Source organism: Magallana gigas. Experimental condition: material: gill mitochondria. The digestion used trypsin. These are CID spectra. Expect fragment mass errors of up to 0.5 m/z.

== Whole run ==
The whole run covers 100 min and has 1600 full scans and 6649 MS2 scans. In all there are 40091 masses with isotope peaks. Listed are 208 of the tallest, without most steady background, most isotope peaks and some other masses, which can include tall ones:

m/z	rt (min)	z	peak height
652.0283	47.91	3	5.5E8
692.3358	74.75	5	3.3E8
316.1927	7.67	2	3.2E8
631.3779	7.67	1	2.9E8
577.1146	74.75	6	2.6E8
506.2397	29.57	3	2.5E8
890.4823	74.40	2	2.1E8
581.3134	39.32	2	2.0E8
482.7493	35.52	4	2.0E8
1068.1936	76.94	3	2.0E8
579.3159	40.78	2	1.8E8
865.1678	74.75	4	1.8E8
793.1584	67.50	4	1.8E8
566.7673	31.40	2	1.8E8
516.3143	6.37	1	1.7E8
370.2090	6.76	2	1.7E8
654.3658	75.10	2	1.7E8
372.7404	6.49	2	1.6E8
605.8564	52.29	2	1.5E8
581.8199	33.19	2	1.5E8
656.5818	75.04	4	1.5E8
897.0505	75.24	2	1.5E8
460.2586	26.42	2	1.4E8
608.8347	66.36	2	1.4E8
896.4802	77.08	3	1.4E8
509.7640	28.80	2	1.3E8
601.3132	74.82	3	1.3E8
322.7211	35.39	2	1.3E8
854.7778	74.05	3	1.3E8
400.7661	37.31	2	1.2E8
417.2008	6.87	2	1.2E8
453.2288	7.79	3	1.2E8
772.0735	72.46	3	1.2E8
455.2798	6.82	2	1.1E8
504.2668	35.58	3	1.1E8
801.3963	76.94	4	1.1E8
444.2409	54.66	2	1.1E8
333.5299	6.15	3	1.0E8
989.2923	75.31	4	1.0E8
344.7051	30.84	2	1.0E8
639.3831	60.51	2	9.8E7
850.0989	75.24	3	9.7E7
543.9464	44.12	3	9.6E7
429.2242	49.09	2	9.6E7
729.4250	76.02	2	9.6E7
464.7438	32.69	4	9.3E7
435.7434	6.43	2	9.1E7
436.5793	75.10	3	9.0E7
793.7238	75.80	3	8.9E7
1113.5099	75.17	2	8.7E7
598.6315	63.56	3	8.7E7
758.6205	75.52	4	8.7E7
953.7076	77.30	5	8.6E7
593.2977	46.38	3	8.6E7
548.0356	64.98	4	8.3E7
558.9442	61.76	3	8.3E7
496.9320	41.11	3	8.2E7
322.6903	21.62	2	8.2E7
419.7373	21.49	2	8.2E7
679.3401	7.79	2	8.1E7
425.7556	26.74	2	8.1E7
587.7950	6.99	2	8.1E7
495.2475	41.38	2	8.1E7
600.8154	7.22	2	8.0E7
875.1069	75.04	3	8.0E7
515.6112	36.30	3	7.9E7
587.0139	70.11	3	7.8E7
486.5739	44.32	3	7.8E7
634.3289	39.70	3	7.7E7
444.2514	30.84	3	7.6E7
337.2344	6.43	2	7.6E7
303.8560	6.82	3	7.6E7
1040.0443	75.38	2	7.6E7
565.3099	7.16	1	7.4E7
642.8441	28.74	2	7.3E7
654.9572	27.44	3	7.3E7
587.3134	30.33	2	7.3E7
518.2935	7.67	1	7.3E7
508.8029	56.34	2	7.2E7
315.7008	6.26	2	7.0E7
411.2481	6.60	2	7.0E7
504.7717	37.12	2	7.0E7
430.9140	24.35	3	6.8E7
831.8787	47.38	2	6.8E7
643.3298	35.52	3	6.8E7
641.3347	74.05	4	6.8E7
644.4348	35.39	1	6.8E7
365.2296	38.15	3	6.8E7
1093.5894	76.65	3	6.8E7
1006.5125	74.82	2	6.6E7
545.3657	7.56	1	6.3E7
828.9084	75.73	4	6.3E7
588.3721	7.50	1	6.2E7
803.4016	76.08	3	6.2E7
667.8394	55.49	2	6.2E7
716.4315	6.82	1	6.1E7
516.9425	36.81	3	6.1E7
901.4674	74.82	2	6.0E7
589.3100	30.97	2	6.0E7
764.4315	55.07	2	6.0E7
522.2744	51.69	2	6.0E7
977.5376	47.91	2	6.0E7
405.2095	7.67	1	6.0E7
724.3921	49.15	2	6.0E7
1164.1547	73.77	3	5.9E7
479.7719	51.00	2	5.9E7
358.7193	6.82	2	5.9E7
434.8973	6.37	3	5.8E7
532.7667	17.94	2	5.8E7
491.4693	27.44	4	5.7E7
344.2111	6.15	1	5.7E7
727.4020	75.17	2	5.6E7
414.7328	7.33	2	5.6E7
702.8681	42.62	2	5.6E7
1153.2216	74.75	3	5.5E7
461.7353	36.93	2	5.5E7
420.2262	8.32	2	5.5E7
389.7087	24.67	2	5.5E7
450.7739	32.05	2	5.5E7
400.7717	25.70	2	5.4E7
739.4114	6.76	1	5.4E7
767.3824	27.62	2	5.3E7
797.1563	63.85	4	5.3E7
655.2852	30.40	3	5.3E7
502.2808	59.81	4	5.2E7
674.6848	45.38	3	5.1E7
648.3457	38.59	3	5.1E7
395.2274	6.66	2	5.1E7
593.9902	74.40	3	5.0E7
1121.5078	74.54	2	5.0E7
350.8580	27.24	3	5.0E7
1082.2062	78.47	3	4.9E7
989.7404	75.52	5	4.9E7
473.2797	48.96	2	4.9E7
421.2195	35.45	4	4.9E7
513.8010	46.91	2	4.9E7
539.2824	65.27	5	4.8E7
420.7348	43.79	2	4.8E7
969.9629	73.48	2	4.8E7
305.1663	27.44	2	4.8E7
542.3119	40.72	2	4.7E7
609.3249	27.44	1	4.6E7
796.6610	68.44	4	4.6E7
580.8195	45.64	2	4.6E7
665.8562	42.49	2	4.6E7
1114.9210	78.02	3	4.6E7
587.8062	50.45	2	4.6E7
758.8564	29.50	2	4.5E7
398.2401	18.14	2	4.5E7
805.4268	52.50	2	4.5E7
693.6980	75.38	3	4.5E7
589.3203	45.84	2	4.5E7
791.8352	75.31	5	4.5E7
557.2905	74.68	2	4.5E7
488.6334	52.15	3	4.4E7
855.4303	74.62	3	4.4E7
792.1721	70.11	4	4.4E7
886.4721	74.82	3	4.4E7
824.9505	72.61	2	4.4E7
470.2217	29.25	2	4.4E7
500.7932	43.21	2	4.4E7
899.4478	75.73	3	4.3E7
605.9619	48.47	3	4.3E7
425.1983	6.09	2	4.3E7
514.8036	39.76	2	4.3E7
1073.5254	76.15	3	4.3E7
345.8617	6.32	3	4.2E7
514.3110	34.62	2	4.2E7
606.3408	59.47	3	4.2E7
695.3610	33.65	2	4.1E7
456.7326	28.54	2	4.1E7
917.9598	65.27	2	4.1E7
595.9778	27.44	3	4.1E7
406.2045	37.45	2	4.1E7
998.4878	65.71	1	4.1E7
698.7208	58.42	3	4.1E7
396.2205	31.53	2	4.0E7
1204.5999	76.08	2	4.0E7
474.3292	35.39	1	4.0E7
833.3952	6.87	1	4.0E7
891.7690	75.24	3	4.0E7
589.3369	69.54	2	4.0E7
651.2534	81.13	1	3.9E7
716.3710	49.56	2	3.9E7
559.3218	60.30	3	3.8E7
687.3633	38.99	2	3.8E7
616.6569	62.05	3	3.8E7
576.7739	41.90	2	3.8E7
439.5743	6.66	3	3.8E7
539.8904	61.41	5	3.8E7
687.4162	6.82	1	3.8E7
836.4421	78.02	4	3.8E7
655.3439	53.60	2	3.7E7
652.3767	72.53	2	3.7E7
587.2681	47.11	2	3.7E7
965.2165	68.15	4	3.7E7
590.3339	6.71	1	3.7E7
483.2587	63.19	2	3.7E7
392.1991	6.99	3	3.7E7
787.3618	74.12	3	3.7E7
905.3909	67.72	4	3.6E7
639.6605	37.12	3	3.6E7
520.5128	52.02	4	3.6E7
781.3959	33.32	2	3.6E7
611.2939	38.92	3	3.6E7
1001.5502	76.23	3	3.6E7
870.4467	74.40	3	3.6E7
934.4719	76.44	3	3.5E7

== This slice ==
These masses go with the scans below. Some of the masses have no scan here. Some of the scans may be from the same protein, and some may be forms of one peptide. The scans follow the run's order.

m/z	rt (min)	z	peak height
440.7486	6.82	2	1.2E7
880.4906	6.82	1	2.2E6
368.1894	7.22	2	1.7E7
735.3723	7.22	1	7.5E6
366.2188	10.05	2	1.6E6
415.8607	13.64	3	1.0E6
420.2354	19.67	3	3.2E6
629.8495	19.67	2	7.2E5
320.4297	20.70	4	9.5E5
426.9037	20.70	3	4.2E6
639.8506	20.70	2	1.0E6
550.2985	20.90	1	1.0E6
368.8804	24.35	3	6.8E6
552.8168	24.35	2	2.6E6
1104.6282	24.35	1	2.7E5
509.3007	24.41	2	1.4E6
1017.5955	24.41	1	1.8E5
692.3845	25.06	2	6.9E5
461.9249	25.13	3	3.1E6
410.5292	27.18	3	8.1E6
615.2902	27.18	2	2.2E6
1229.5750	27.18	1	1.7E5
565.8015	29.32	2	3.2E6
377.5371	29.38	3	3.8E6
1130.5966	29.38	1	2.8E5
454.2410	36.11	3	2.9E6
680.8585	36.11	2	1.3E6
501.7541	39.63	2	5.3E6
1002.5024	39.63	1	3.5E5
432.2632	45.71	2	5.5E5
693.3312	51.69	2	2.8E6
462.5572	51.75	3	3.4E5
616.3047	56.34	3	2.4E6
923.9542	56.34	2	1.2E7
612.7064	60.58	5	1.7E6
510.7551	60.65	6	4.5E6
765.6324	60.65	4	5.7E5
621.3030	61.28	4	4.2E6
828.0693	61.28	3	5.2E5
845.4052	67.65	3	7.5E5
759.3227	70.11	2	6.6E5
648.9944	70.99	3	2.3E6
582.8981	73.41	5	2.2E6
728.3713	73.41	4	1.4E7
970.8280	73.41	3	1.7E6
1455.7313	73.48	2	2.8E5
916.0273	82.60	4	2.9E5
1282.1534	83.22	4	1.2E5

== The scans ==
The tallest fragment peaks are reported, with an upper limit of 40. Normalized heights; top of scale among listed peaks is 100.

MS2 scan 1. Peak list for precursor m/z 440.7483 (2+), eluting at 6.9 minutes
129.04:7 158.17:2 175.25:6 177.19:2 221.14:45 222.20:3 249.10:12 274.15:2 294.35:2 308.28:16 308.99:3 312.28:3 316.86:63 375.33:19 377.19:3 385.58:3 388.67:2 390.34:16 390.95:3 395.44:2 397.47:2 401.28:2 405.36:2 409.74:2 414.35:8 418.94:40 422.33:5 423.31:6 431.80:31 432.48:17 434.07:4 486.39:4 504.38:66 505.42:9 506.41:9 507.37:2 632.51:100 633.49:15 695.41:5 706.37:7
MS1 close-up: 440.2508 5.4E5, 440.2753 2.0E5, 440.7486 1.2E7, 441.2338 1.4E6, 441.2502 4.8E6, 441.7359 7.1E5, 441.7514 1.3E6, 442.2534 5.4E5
Explained peaks: 175.25 = y1; 274.15 = y2; 375.33 = y3; 504.38 = y4; 632.51 = y5; 316.86 = y5^2; 390.34 = y6^2; 249.10 = b2; 377.19 = b3; 706.37 = b6; 158.17 = y1-NH3; 486.39 = y4-H2O; 221.14 = a2; 431.80 = precursor-H2O^2; 505.42 = y4 isotope; 633.49 = y5 isotope
Peptide: TFKETVR - very strong
Protein: Sulfide:quinone oxidoreductase, mitochondrial (CGI_10002617, K1QTY5, Magallana gigas)

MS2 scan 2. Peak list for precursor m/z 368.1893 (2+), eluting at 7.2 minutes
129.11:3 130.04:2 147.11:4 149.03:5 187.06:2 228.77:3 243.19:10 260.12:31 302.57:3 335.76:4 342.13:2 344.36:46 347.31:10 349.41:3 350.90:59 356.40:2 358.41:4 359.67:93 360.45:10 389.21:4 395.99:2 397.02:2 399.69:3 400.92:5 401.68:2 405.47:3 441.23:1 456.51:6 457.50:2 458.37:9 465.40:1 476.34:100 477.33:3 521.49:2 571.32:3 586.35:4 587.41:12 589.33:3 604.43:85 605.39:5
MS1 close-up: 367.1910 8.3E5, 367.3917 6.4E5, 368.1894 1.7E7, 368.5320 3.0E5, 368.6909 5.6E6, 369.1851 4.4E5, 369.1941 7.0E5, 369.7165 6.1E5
Explained peaks: 147.11 = y1; 347.31 = y3; 476.34 = y4; 260.12 = b3; 389.21 = b4; 243.19 = y2-NH3; 458.37 = y4-H2O; 571.32 = b6-H2O; 359.67 = precursor-H2O^2; 477.33 = y4 isotope
Peptide: AGMESLK - strong
Protein: Protein numb (CGI_10003959, K1PY08, Magallana gigas)

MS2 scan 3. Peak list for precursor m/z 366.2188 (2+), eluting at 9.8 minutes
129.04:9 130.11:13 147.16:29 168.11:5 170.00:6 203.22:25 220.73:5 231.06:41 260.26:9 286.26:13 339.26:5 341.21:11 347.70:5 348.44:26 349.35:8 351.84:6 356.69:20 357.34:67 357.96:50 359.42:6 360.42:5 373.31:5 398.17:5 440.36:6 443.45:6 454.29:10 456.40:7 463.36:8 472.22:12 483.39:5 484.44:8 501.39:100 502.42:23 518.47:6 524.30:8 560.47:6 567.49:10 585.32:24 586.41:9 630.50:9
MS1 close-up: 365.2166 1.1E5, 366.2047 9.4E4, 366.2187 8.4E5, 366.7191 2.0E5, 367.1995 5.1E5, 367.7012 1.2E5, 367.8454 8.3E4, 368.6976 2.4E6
Explained peaks: 147.16 = y1; 260.26 = y2; 359.42 = y3; 286.26 = b3; 373.31 = b4; 472.22 = b5; 585.32 = b6; 129.04 = y1-H2O; 130.11 = y1-NH3; 341.21 = y3-H2O; 454.29 = b5-H2O; 357.34 = precursor-H2O^2; 586.41 = b6 isotope
Peptide: GDLSVLK - weak

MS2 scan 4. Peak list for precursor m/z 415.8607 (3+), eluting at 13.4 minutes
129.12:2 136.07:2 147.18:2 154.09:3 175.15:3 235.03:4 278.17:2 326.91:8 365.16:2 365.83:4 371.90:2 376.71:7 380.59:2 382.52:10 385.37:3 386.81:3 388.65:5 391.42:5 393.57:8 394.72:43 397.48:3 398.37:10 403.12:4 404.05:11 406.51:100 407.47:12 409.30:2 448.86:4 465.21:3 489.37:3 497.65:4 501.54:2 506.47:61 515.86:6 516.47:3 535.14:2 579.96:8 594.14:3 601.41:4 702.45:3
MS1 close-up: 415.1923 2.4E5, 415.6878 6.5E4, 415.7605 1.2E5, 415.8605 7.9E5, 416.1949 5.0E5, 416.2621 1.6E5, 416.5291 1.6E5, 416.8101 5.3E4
Explained peaks: 147.18 = y1; 489.37 = y4; 326.91 = y5^2; 391.42 = y6^2; 448.86 = y7^2; 506.47 = y8^2; 579.96 = y9^2; 235.03 = b2; 465.21 = b4; 594.14 = b5; 129.12 = y1-H2O; 382.52 = y6-H2O^2
Peptide: SM[+15.9949]DDEYIKTK - very strong
Protein: NADH dehydrogenase [ubiquinone] 1 alpha subcomplex subunit 9, mitochondrial (A0A8W8N6W0, Magallana gigas)

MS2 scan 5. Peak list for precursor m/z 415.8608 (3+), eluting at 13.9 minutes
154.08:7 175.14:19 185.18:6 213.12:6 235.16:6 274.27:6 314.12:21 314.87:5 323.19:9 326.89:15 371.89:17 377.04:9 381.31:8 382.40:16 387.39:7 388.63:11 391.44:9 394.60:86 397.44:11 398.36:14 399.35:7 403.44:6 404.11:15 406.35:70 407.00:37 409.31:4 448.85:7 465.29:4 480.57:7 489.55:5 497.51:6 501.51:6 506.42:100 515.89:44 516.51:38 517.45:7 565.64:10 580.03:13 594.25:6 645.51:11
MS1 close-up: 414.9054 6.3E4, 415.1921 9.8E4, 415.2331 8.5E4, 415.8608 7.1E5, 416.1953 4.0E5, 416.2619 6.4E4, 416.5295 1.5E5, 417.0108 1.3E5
The same precursor as scan 4. Shared peaks include that scan's b2, b4, b5, y5^2, y6^2, y7^2, y8^2 and y9^2.
Explained peaks: 326.89 = y5^2; 391.44 = y6^2; 448.85 = y7^2; 506.42 = y8^2; 580.03 = y9^2; 235.16 = b2; 465.29 = b4; 594.25 = b5; 382.40 = y6-H2O^2
Peptide: SM[+15.9949]DDEYIKTK - very strong
Protein: NADH dehydrogenase [ubiquinone] 1 alpha subcomplex subunit 9, mitochondrial (A0A8W8N6W0, Magallana gigas)

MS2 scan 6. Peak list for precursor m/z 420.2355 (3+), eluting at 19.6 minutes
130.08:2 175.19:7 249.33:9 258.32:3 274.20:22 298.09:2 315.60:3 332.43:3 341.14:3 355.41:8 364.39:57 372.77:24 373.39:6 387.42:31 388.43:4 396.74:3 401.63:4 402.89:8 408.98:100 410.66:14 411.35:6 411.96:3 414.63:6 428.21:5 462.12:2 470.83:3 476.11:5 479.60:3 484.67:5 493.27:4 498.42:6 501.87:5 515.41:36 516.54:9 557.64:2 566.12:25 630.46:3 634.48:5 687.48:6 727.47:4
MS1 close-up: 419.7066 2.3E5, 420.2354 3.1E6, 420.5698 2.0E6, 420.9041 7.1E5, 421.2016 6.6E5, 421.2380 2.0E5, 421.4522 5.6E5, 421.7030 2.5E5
Explained peaks: 175.19 = y1; 274.20 = y2; 387.42 = y3; 515.41 = y4; 630.46 = y5; 687.48 = y6; 408.98 = y7^2; 501.87 = y8^2; 566.12 = y9^2; 372.77 = b6^2; 498.42 = y4-NH3; 388.43 = y3 isotope; 516.54 = y4 isotope
Peptide: KKWEGDQLVR - very strong
Protein: NADH dehydrogenase [ubiquinone] 1 alpha subcomplex subunit 9, mitochondrial (A0A8W8N6W0, Magallana gigas)

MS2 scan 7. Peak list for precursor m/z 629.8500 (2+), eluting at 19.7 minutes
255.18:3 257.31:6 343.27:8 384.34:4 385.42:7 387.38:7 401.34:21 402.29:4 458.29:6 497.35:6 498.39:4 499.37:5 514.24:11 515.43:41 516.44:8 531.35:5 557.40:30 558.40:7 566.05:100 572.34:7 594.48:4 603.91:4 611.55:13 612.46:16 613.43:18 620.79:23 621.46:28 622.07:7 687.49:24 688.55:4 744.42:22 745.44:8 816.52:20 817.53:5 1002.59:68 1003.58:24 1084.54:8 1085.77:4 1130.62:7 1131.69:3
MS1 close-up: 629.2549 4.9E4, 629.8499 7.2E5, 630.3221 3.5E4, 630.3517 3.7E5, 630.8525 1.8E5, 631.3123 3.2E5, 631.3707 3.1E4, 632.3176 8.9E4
The same neutral mass as scan 6, in a different charge state and at about the same time. The peaks in common include scan 6's y3, y4, y6 and y9^2.
Explained peaks: 387.38 = y3; 515.43 = y4; 687.49 = y6; 816.52 = y7; 1002.59 = y8; 1130.62 = y9; 566.05 = y9^2; 257.31 = b2; 572.34 = b4; 744.42 = b6; 1084.54 = b9; 497.35 = y4-H2O; 613.43 = y5-NH3; 611.55 = b5-H2O; 612.46 = y5-H2O or b5-NH3; 620.79 = precursor-H2O^2; 516.44 = y4 isotope; 688.55 = y6 isotope; 745.44 = b6 isotope; 817.53 = y7 isotope; 1003.58 = y8 isotope; 1131.69 = y9 isotope
Peptide: KKWEGDQLVR - very strong
Protein: NADH dehydrogenase [ubiquinone] 1 alpha subcomplex subunit 9, mitochondrial (A0A8W8N6W0, Magallana gigas)

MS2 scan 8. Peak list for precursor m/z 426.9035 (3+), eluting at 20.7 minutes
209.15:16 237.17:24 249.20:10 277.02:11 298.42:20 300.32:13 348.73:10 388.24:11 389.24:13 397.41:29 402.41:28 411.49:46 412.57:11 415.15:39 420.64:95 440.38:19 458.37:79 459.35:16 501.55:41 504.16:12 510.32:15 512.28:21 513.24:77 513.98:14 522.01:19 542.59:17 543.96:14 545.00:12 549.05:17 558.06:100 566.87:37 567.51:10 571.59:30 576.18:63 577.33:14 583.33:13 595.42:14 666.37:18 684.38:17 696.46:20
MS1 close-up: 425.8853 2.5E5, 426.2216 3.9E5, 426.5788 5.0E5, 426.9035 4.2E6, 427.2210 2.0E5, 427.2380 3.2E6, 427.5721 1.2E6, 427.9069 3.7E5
Explained peaks: 458.37 = y4; 595.42 = y5; 298.42 = y5^2; 696.46 = y6; 348.73 = y6^2; 522.01 = y9^2; 571.59 = y10^2; 237.17 = b2; 512.28 = b4; 583.33 = b5; 684.38 = b6; 411.49 = b7^2; 510.32 = b9^2; 566.87 = b10^2; 666.37 = b6-H2O; 402.41 = b7-H2O^2; 558.06 = b10-H2O^2; 209.15 = a2; 459.35 = y4 isotope
Peptide: HVQFATHPTLK - very strong
Protein: Methyltransferase FkbM domain-containing protein (CGI_10006333, K1PVI5, Magallana gigas)

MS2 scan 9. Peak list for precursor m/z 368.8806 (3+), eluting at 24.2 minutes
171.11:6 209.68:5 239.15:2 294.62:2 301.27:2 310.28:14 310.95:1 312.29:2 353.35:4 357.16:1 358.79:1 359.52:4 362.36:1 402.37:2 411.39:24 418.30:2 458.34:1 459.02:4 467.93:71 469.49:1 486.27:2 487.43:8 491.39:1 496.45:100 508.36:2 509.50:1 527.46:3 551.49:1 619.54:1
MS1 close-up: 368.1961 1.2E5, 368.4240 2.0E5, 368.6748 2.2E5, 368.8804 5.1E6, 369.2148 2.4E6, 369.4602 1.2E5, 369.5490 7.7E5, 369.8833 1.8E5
Explained peaks: 310.28 = y6^2; 411.39 = y8^2; 467.93 = y9^2; 496.45 = y10^2; 171.11 = b2; 486.27 = b5; 301.27 = y6-H2O^2; 459.02 = y9-H2O^2; 487.43 = y10-H2O^2; 353.35 = b4-H2O
Peptide: LGLSDGSIKKS - very strong
Protein: Sulfide:quinone oxidoreductase, mitochondrial (CGI_10002617, K1QTY5, Magallana gigas)

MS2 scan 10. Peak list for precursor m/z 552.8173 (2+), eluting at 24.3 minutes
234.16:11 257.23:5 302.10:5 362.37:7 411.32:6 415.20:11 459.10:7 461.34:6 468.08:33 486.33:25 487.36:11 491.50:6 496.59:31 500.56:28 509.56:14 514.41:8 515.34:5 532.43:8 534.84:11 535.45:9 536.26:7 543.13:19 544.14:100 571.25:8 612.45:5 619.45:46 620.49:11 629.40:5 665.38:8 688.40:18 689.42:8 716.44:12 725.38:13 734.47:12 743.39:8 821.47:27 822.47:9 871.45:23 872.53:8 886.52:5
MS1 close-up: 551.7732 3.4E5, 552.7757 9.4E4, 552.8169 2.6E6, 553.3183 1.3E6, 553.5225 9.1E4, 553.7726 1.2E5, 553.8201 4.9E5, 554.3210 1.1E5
Same neutral mass as scan 9, in a different charge state and at about the same time. Shared peaks include that scan's b5, y8^2, y9^2 and y10^2.
Explained peaks: 234.16 = y2; 362.37 = y3; 619.45 = y6; 734.47 = y7; 821.47 = y8; 411.32 = y8^2; 468.08 = y9^2; 496.59 = y10^2; 486.33 = b5; 743.39 = b8; 871.45 = b9; 500.56 = b10^2; 716.44 = y7-H2O; 612.45 = b7-H2O; 725.38 = b8-H2O; 544.14 = precursor-H2O^2; 620.49 = y6 isotope; 822.47 = y8 isotope; 872.53 = b9 isotope
Peptide: LGLSDGSIKKS - very strong
Protein: Sulfide:quinone oxidoreductase, mitochondrial (CGI_10002617, K1QTY5, Magallana gigas)

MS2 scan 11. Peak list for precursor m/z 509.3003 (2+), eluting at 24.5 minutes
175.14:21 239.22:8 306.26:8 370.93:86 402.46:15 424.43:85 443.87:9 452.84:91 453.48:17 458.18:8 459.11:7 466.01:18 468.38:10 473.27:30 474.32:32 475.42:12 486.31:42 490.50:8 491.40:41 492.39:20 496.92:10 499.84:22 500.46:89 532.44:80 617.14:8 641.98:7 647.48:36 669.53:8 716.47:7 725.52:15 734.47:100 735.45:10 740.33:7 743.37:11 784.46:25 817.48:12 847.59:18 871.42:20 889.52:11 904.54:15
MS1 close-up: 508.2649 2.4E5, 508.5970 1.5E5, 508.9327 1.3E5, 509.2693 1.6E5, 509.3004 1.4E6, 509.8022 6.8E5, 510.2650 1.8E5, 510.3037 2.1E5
Compared with scan 9, this peptide measures about 87.03 Da lighter. Shared peaks include that scan's b5. Moved by the same mass, divided by the ion's charge: scan 9's y9^2 to 424.43 (y8^2 here), y10^2 to 452.84 (y9^2 here).
Explained peaks: 475.42 = y4; 532.44 = y5; 647.48 = y6; 734.47 = y7; 847.59 = y8; 424.43 = y8^2; 904.54 = y9; 452.84 = y9^2; 486.31 = b5; 743.37 = b8; 871.42 = b9; 716.47 = y7-H2O; 443.87 = y9-H2O^2; 468.38 = b5-H2O; 725.52 = b8-H2O; 500.46 = precursor-H2O^2; 735.45 = y7 isotope
Peptide: LGLSDGSIKK - very strong
Protein: Sulfide:quinone oxidoreductase, mitochondrial (CGI_10002617, K1QTY5, Magallana gigas)

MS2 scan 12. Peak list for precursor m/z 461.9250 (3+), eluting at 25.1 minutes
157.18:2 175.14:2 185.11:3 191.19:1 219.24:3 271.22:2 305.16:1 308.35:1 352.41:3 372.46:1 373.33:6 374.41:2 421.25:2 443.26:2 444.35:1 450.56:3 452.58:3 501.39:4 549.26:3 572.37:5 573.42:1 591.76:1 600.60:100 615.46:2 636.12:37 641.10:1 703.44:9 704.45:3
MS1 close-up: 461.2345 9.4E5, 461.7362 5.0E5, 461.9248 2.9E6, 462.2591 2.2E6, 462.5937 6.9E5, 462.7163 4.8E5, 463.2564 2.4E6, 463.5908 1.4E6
Explained peaks: 450.56 = y8^2; 600.60 = y11^2; 636.12 = y12^2; 185.11 = b2; 501.39 = y4-NH3
Peptide: LAGNEGVKPLTER - very strong
Protein: Methyltransferase FkbM domain-containing protein (CGI_10006333, K1PVI5, Magallana gigas)

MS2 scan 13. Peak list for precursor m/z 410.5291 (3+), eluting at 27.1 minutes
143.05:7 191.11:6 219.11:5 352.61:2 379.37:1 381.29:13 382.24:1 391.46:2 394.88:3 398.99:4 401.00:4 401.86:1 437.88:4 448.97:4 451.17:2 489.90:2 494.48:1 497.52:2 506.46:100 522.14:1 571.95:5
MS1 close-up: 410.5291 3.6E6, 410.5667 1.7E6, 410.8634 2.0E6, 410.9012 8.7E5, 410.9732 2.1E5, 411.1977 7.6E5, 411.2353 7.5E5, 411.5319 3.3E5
Relative to scan 4, the neutral mass is about 15.99 Da lighter. Recurring here: that scan's y8^2. Moved by the same mass, divided by the ion's charge: scan 4's b2 to 219.11, y9^2 to 571.95.
Explained peaks: 506.46 = y8^2; 571.95 = y9^2; 219.11 = b2; 191.11 = a2
Peptide: SMDDEYIKTK - strong
Protein: NADH dehydrogenase [ubiquinone] 1 alpha subcomplex subunit 9, mitochondrial (A0A8W8N6W0, Magallana gigas)

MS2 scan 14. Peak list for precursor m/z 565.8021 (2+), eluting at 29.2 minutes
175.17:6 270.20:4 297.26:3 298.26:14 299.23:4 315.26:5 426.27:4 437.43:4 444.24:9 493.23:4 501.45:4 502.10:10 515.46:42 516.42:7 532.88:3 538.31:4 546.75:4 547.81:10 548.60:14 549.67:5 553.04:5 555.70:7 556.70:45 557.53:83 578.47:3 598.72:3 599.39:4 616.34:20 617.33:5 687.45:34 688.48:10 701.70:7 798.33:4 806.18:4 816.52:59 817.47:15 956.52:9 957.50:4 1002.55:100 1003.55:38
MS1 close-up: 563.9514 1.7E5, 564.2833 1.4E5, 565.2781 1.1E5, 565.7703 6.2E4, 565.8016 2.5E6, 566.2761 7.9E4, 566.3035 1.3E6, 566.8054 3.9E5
Compared with scan 6, the neutral mass is about 128.10 Da lighter. Recurring here: scan 6's y1, y4, y6 and y8^2.
Explained peaks: 175.17 = y1; 515.46 = y4; 687.45 = y6; 816.52 = y7; 1002.55 = y8; 502.10 = y8^2; 315.26 = b2; 444.24 = b3; 501.45 = b4; 616.34 = b5; 956.52 = b8; 297.26 = b2-H2O; 298.26 = b2-NH3; 426.27 = b3-H2O; 599.39 = b5-NH3; 556.70 = precursor-H2O^2; 516.42 = y4 isotope; 617.33 = b5 isotope; 688.48 = y6 isotope; 817.47 = y7 isotope; 957.50 = b8 isotope; 1003.55 = y8 isotope
Peptide: KWEGDQLVR - very strong
Protein: NADH dehydrogenase [ubiquinone] 1 alpha subcomplex subunit 9, mitochondrial (A0A8W8N6W0, Magallana gigas)

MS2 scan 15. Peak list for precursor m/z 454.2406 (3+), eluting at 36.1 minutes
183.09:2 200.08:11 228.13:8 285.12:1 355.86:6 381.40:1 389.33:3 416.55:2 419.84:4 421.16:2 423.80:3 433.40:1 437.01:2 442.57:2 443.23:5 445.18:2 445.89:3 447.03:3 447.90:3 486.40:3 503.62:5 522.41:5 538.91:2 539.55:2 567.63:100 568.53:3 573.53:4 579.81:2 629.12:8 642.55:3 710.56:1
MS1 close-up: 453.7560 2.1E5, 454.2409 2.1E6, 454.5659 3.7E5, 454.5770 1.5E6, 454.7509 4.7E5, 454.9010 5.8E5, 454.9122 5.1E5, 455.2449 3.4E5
Explained peaks: 447.03 = y8^2; 538.91 = y10^2; 567.63 = y11^2; 228.13 = b2; 200.08 = a2
Peptide: NLGALMNGKPMSK - very strong
Protein: Sulfide:quinone oxidoreductase, mitochondrial (CGI_10002617, K1QTY5, Magallana gigas)

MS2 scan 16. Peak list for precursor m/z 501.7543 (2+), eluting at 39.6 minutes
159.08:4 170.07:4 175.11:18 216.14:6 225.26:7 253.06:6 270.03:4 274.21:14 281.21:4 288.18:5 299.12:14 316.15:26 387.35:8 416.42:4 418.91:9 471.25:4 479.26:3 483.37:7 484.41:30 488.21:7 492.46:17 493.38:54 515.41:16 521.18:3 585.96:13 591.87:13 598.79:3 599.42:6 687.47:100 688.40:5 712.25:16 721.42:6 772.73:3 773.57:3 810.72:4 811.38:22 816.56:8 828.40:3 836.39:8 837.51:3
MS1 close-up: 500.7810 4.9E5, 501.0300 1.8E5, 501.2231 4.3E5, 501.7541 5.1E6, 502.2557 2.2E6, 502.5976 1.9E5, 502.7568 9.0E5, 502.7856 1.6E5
Relative to scan 14, the neutral mass is about 128.10 Da lighter. The peaks in common include that scan's y1, y4, y6 and y7. Moved by the same mass: scan 14's b3 to 316.15 (b2 here), b5 to 488.21 (b4 here), b8 to 828.40 (b7 here).
Explained peaks: 175.11 = y1; 274.21 = y2; 387.35 = y3; 515.41 = y4; 687.47 = y6; 816.56 = y7; 316.15 = b2; 488.21 = b4; 828.40 = b7; 299.12 = b2-NH3; 471.25 = b4-NH3; 712.25 = b6-NH3; 811.38 = b7-NH3; 288.18 = a2; 688.40 = y6 isotope
Peptide: WEGDQLVR - very strong
Protein: NADH dehydrogenase [ubiquinone] 1 alpha subcomplex subunit 9, mitochondrial (A0A8W8N6W0, Magallana gigas)

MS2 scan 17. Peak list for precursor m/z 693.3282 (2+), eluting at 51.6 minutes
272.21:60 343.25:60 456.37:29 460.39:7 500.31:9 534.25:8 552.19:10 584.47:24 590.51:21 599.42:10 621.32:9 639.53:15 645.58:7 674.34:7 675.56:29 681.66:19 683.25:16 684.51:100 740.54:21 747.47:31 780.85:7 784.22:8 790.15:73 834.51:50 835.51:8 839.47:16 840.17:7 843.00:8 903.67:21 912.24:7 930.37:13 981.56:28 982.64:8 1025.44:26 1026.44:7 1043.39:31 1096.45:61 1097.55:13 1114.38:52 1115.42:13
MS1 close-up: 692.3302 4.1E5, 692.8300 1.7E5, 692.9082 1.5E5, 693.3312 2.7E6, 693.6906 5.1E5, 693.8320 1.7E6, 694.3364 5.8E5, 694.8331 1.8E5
Explained peaks: 272.21 = y2; 343.25 = y3; 456.37 = y4; 584.47 = y5; 747.47 = y6; 834.51 = y7; 981.56 = y8; 1096.45 = y9; 599.42 = y10^2; 552.19 = b5; 930.37 = b8; 1043.39 = b9; 590.51 = y10-H2O^2; 534.25 = b5-H2O; 621.32 = b6-H2O; 784.22 = b7-H2O; 1025.44 = b9-H2O; 684.51 = precursor-H2O^2; 835.51 = y7 isotope; 982.64 = y8 isotope
Peptide: MGTDFSYQLAPR - very strong
Protein: Phospholipase B-like (A0A8W8NR74, Magallana gigas)

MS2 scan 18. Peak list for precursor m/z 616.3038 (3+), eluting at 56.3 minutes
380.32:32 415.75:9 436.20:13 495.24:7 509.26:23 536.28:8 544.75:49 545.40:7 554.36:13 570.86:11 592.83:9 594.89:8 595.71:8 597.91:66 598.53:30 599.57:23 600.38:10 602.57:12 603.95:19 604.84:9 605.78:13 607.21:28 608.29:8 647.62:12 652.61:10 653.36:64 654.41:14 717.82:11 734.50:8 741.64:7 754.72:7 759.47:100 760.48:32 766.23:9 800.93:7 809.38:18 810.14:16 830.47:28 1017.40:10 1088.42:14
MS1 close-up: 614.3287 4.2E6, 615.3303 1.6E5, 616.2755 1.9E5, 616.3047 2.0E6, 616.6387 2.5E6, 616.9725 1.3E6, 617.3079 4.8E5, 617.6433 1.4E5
Explained peaks: 759.47 = y6; 380.32 = y6^2; 830.47 = y7; 415.75 = y7^2; 597.91 = y10^2; 647.62 = y11^2; 809.38 = y14^2; 653.36 = b6; 1017.40 = b9; 509.26 = b9^2; 1088.42 = b10; 544.75 = b10^2; 554.36 = b5 or y9^2; 654.41 = b6 isotope; 760.48 = y6 isotope
Peptide: NDPQVVSNYAPWTVEK - strong
Protein: Sulfide:quinone oxidoreductase, mitochondrial (CGI_10002617, K1QTY5, Magallana gigas)

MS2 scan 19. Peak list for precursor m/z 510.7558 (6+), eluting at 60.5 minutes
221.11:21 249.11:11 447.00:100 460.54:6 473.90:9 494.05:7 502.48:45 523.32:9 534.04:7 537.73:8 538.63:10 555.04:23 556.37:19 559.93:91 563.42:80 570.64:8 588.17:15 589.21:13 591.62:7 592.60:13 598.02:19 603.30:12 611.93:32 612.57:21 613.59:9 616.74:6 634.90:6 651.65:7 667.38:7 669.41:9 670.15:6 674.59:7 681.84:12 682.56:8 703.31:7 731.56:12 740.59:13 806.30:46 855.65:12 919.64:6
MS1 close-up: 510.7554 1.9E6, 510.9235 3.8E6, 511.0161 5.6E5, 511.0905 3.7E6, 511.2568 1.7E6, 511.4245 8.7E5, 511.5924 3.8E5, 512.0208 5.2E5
Explained peaks: 682.56 = y5; 447.00 = y7^2; 555.04 = y9^2; 611.93 = y10^2; 249.11 = b2; 740.59 = b14^2; 494.05 = b14^3; 806.30 = b15^2; 537.73 = b15^3; 855.65 = b16^2; 919.64 = b17^2; 731.56 = b14-H2O^2; 221.11 = a2
Peptide: TFGDGVIHESHIDAMVQNSEPLHELKR - strong
Protein: Acetyl-CoA hydrolase (A0A8W8KFX7, Magallana gigas)

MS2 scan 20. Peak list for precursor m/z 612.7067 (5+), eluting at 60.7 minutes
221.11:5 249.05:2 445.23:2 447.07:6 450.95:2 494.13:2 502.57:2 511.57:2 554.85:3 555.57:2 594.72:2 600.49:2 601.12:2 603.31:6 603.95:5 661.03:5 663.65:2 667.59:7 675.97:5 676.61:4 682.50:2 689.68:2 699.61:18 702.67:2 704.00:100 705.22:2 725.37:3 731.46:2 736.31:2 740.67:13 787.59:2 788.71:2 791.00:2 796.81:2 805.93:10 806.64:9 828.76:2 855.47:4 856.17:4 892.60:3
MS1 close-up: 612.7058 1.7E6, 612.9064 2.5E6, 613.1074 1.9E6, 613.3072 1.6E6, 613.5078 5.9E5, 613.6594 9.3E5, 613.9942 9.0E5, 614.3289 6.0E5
The same neutral mass as scan 19, at another charge and at about the same time. Recurring here: scan 19's b2, b14^2, b15^2 and y9^2.
Explained peaks: 892.60 = y7; 554.85 = y9^2; 675.97 = y11^2; 725.37 = y12^2; 249.05 = b2; 740.67 = b14^2; 805.93 = b15^2; 221.11 = a2
Peptide: TFGDGVIHESHIDAMVQNSEPLHELKR - strong
Protein: Acetyl-CoA hydrolase (A0A8W8KFX7, Magallana gigas)

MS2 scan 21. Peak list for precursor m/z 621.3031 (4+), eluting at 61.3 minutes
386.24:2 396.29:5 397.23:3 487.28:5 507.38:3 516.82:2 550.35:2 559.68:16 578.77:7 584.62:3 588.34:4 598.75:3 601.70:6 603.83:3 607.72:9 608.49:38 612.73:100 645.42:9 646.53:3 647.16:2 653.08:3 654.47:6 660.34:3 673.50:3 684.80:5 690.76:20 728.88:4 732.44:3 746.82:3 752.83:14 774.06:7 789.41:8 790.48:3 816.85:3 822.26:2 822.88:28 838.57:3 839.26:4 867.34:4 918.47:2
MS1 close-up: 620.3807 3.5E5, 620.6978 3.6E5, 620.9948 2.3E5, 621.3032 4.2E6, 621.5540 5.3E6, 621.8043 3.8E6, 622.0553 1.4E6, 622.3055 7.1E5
Explained peaks: 487.28 = y5; 588.34 = y6; 645.42 = y7; 732.44 = y8; 789.41 = y9; 918.47 = y10; 654.47 = y13^2; 690.76 = y19^3; 752.83 = y21^3; 396.29 = b4-H2O; 646.53 = y7 isotope; 790.48 = y9 isotope
Peptide: QVADIYGHYKELFEGSGTGPGEK - very strong
Protein: V-type proton ATPase subunit (A0A8W8K2T6, Magallana gigas)

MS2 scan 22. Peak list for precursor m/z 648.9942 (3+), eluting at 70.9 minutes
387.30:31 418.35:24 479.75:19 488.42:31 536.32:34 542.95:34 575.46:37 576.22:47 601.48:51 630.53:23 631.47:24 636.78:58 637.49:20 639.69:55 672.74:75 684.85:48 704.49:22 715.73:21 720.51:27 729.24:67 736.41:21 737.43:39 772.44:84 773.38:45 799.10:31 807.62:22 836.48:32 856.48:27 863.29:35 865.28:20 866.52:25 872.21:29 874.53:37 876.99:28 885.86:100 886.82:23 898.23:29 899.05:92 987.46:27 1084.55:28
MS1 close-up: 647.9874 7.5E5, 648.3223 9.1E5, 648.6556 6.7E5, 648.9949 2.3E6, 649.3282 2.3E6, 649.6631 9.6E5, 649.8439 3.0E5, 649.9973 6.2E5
Explained peaks: 488.42 = y4; 601.48 = y5; 874.53 = y8; 987.46 = y9; 479.75 = b9^2; 536.32 = b10^2; 637.49 = b12^2; 836.48 = b16^2; 885.86 = b17^2; 856.48 = y8-H2O; 720.51 = b14-H2O^2; 876.99 = b17-H2O^2; 672.74 = y6 or b13^2
Peptide: GHYTEGAELIDSALDVVR - strong
Protein: a variant or close relative of Tubulin beta chain (CGI_10012330, K1R7V7, Magallana gigas)

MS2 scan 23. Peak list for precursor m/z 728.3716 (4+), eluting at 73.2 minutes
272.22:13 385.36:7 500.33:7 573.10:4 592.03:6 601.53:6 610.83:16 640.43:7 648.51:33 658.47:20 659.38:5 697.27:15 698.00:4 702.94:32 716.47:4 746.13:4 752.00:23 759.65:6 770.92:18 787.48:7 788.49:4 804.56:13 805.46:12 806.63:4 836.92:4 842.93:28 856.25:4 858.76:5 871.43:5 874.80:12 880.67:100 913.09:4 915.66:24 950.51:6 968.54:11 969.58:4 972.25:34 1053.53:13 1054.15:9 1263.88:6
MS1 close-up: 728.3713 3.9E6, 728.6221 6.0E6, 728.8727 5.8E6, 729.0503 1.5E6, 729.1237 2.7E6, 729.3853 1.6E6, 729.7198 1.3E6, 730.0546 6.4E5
Explained peaks: 272.22 = y2; 500.33 = y4; 658.47 = y6; 805.46 = y7; 968.54 = y8; 759.65 = y13^2; 592.03 = b10^2; 915.66 = b16^2; 610.83 = b16^3; 972.25 = b17^2; 648.51 = b17^3; 1053.53 = b18^2; 702.94 = b18^3; 752.00 = b19^3; 770.92 = b20^3; 804.56 = b21^3; 1263.88 = b22^2; 842.93 = b22^3; 880.67 = b23^3; 787.48 = y7-H2O; 950.51 = y8-H2O; 874.80 = b23-H2O^3 or b23-NH3^3; 659.38 = y6 isotope; 806.63 = y7 isotope; 969.58 = y8 isotope
Peptide: FIHFSHLNADPNPPELIYFGTDLPR - very strong
Protein: NADH dehydrogenase [ubiquinone] 1 alpha subcomplex subunit 9, mitochondrial (A0A8W8N6W0, Magallana gigas)

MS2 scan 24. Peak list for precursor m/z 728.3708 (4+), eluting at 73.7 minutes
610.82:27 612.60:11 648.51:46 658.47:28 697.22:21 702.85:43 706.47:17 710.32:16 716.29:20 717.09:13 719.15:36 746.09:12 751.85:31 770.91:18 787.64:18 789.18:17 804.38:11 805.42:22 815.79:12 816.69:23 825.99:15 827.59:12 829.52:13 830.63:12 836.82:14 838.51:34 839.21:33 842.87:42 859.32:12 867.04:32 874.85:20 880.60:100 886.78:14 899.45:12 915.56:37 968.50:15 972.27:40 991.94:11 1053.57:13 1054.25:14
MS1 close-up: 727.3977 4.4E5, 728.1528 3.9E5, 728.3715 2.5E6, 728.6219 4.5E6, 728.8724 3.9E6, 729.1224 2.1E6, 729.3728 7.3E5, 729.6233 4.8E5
The same precursor as scan 23. Shared peaks include scan 23's b18^2, b18^3, b19^3, b22^3, b23^3, y6, y7 and y8.
Explained peaks: 658.47 = y6; 805.42 = y7; 968.50 = y8; 816.69 = y14^2; 838.51 = y22^3; 746.09 = b13^2; 859.32 = b15^2; 915.56 = b16^2; 972.27 = b17^2; 648.51 = b17^3; 1053.57 = b18^2; 702.85 = b18^3; 751.85 = b19^3; 842.87 = b22^3; 880.60 = b23^3
Peptide: FIHFSHLNADPNPPELIYFGTDLPR - very strong
Protein: NADH dehydrogenase [ubiquinone] 1 alpha subcomplex subunit 9, mitochondrial (A0A8W8N6W0, Magallana gigas)

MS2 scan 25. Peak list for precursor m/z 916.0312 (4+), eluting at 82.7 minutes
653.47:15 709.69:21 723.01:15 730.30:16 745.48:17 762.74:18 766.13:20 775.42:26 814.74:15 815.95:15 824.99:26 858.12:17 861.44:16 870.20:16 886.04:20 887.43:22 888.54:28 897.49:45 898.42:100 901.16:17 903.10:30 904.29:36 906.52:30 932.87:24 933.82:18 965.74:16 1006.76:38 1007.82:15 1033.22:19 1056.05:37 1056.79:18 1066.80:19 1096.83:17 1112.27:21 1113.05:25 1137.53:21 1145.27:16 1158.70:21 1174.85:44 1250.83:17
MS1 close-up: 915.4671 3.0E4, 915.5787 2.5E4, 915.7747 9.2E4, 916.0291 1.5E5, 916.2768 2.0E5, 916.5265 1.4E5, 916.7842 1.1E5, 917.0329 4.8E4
Explained peaks: 1006.76 = y17^2; 1056.05 = y18^2; 1113.05 = y19^2; 898.42 = b16^2; 1033.22 = b19^2; 897.49 = a8
Peptide: QNLPNLMNLLATILVFGIVIYFQGFRVDLPIK picked at isotope +1 - weak
Protein: Translocon Sec61/SecY plug domain-containing protein (A0A8W8M8E6, Magallana gigas), if the peptide is right

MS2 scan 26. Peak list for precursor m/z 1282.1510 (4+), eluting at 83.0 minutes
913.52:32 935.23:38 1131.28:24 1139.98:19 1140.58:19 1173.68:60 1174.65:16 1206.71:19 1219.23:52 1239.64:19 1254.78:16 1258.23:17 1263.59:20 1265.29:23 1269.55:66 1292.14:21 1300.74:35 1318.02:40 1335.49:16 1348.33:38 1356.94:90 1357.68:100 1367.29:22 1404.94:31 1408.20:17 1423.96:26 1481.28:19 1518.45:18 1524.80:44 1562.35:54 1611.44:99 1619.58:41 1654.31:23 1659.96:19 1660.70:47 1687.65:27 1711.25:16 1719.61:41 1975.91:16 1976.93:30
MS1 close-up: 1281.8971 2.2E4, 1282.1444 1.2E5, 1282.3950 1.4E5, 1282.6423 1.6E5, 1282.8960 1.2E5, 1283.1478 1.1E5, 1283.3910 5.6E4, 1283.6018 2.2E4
Explained peaks: -
Peptide: no peptide assigned

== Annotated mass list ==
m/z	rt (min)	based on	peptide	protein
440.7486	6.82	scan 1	TFKETVR	Sulfide:quinone oxidoreductase, mitochondrial (K1QTY5)
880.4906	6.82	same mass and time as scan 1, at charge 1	TFKETVR	Sulfide:quinone oxidoreductase, mitochondrial (K1QTY5)
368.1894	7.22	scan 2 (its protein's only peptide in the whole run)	AGMESLK	Protein numb (K1PY08) (rests on one peptide)
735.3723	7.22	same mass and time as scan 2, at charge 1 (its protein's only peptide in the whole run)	AGMESLK	Protein numb (K1PY08) (rests on one peptide)
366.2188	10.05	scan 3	GDLSVLK (uncertain)	-
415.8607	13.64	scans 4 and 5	SM[+15.9949]DDEYIKTK	NADH dehydrogenase [ubiquinone] 1 alpha subcomplex subunit 9, mitochondrial (A0A8W8N6W0)
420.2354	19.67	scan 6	KKWEGDQLVR	NADH dehydrogenase [ubiquinone] 1 alpha subcomplex subunit 9, mitochondrial (A0A8W8N6W0)
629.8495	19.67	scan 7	KKWEGDQLVR	NADH dehydrogenase [ubiquinone] 1 alpha subcomplex subunit 9, mitochondrial (A0A8W8N6W0)
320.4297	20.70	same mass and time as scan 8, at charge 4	HVQFATHPTLK	Methyltransferase FkbM domain-containing protein (K1PVI5)
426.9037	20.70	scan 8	HVQFATHPTLK	Methyltransferase FkbM domain-containing protein (K1PVI5)
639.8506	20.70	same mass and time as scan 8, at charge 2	HVQFATHPTLK	Methyltransferase FkbM domain-containing protein (K1PVI5)
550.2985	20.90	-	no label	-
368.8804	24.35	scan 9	LGLSDGSIKKS	Sulfide:quinone oxidoreductase, mitochondrial (K1QTY5)
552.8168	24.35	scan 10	LGLSDGSIKKS	Sulfide:quinone oxidoreductase, mitochondrial (K1QTY5)
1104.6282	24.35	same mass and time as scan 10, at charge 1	LGLSDGSIKKS	Sulfide:quinone oxidoreductase, mitochondrial (K1QTY5)
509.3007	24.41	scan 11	LGLSDGSIKK	Sulfide:quinone oxidoreductase, mitochondrial (K1QTY5)
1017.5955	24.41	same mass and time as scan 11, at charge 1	LGLSDGSIKK	Sulfide:quinone oxidoreductase, mitochondrial (K1QTY5)
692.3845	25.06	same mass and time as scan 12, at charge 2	LAGNEGVKPLTER	Methyltransferase FkbM domain-containing protein (K1PVI5)
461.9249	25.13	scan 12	LAGNEGVKPLTER	Methyltransferase FkbM domain-containing protein (K1PVI5)
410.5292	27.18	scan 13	SMDDEYIKTK	NADH dehydrogenase [ubiquinone] 1 alpha subcomplex subunit 9, mitochondrial (A0A8W8N6W0)
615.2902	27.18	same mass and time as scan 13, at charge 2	SMDDEYIKTK	NADH dehydrogenase [ubiquinone] 1 alpha subcomplex subunit 9, mitochondrial (A0A8W8N6W0)
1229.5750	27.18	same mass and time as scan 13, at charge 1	SMDDEYIKTK	NADH dehydrogenase [ubiquinone] 1 alpha subcomplex subunit 9, mitochondrial (A0A8W8N6W0)
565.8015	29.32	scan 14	KWEGDQLVR	NADH dehydrogenase [ubiquinone] 1 alpha subcomplex subunit 9, mitochondrial (A0A8W8N6W0)
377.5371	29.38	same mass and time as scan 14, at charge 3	KWEGDQLVR	NADH dehydrogenase [ubiquinone] 1 alpha subcomplex subunit 9, mitochondrial (A0A8W8N6W0)
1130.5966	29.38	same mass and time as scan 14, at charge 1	KWEGDQLVR	NADH dehydrogenase [ubiquinone] 1 alpha subcomplex subunit 9, mitochondrial (A0A8W8N6W0)
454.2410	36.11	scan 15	NLGALMNGKPMSK	Sulfide:quinone oxidoreductase, mitochondrial (K1QTY5)
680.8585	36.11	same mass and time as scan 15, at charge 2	NLGALMNGKPMSK	Sulfide:quinone oxidoreductase, mitochondrial (K1QTY5)
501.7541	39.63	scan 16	WEGDQLVR	NADH dehydrogenase [ubiquinone] 1 alpha subcomplex subunit 9, mitochondrial (A0A8W8N6W0)
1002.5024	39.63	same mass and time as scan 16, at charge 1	WEGDQLVR	NADH dehydrogenase [ubiquinone] 1 alpha subcomplex subunit 9, mitochondrial (A0A8W8N6W0)
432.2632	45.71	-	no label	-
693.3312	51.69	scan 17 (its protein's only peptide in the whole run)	MGTDFSYQLAPR	Phospholipase B-like (A0A8W8NR74) (rests on one peptide)
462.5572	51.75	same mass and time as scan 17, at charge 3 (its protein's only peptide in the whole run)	MGTDFSYQLAPR	Phospholipase B-like (A0A8W8NR74) (rests on one peptide)
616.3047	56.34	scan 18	NDPQVVSNYAPWTVEK	Sulfide:quinone oxidoreductase, mitochondrial (K1QTY5)
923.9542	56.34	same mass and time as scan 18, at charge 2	NDPQVVSNYAPWTVEK	Sulfide:quinone oxidoreductase, mitochondrial (K1QTY5)
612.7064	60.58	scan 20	TFGDGVIHESHIDAMVQNSEPLHELKR	Acetyl-CoA hydrolase (A0A8W8KFX7)
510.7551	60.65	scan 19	TFGDGVIHESHIDAMVQNSEPLHELKR	Acetyl-CoA hydrolase (A0A8W8KFX7)
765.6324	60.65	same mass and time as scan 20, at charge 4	TFGDGVIHESHIDAMVQNSEPLHELKR	Acetyl-CoA hydrolase (A0A8W8KFX7)
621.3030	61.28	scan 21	QVADIYGHYKELFEGSGTGPGEK	V-type proton ATPase subunit (A0A8W8K2T6)
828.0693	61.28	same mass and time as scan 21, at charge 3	QVADIYGHYKELFEGSGTGPGEK	V-type proton ATPase subunit (A0A8W8K2T6)
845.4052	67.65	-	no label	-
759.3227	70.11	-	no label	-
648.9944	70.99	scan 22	GHYTEGAELIDSALDVVR	a variant or close relative of Tubulin beta chain (K1R7V7)
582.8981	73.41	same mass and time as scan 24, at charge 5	FIHFSHLNADPNPPELIYFGTDLPR	NADH dehydrogenase [ubiquinone] 1 alpha subcomplex subunit 9, mitochondrial (A0A8W8N6W0)
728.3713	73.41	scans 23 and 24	FIHFSHLNADPNPPELIYFGTDLPR	NADH dehydrogenase [ubiquinone] 1 alpha subcomplex subunit 9, mitochondrial (A0A8W8N6W0)
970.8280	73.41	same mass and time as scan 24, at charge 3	FIHFSHLNADPNPPELIYFGTDLPR	NADH dehydrogenase [ubiquinone] 1 alpha subcomplex subunit 9, mitochondrial (A0A8W8N6W0)
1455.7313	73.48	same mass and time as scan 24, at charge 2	FIHFSHLNADPNPPELIYFGTDLPR	NADH dehydrogenase [ubiquinone] 1 alpha subcomplex subunit 9, mitochondrial (A0A8W8N6W0)
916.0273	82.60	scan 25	QNLPNLMNLLATILVFGIVIYFQGFRVDLPIK picked at isotope +1 (uncertain)	Translocon Sec61/SecY plug domain-containing protein (A0A8W8M8E6), if the peptide is right
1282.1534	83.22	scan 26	no label	-

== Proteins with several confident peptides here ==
- Scans 1, 9, 10, 11, 15 and 18: 5 peptides of Sulfide:quinone oxidoreductase, mitochondrial (CGI_10002617, K1QTY5, Magallana gigas). These scans cover residues 87-93, 155-170, 352-364 and 440-450 of its 450 residues.
- Scans 4, 5, 6, 7, 13, 14, 16, 23 and 24: 5 peptides of NADH dehydrogenase [ubiquinone] 1 alpha subcomplex subunit 9, mitochondrial (A0A8W8N6W0, Magallana gigas). These scans cover residues 162-186, 193-202 and 374-383 of its 394 residues.
- Scans 8 and 12: 2 peptides of Methyltransferase FkbM domain-containing protein (CGI_10006333, K1PVI5, Magallana gigas). These scans cover residues 92-104 and 310-320 of its 359 residues.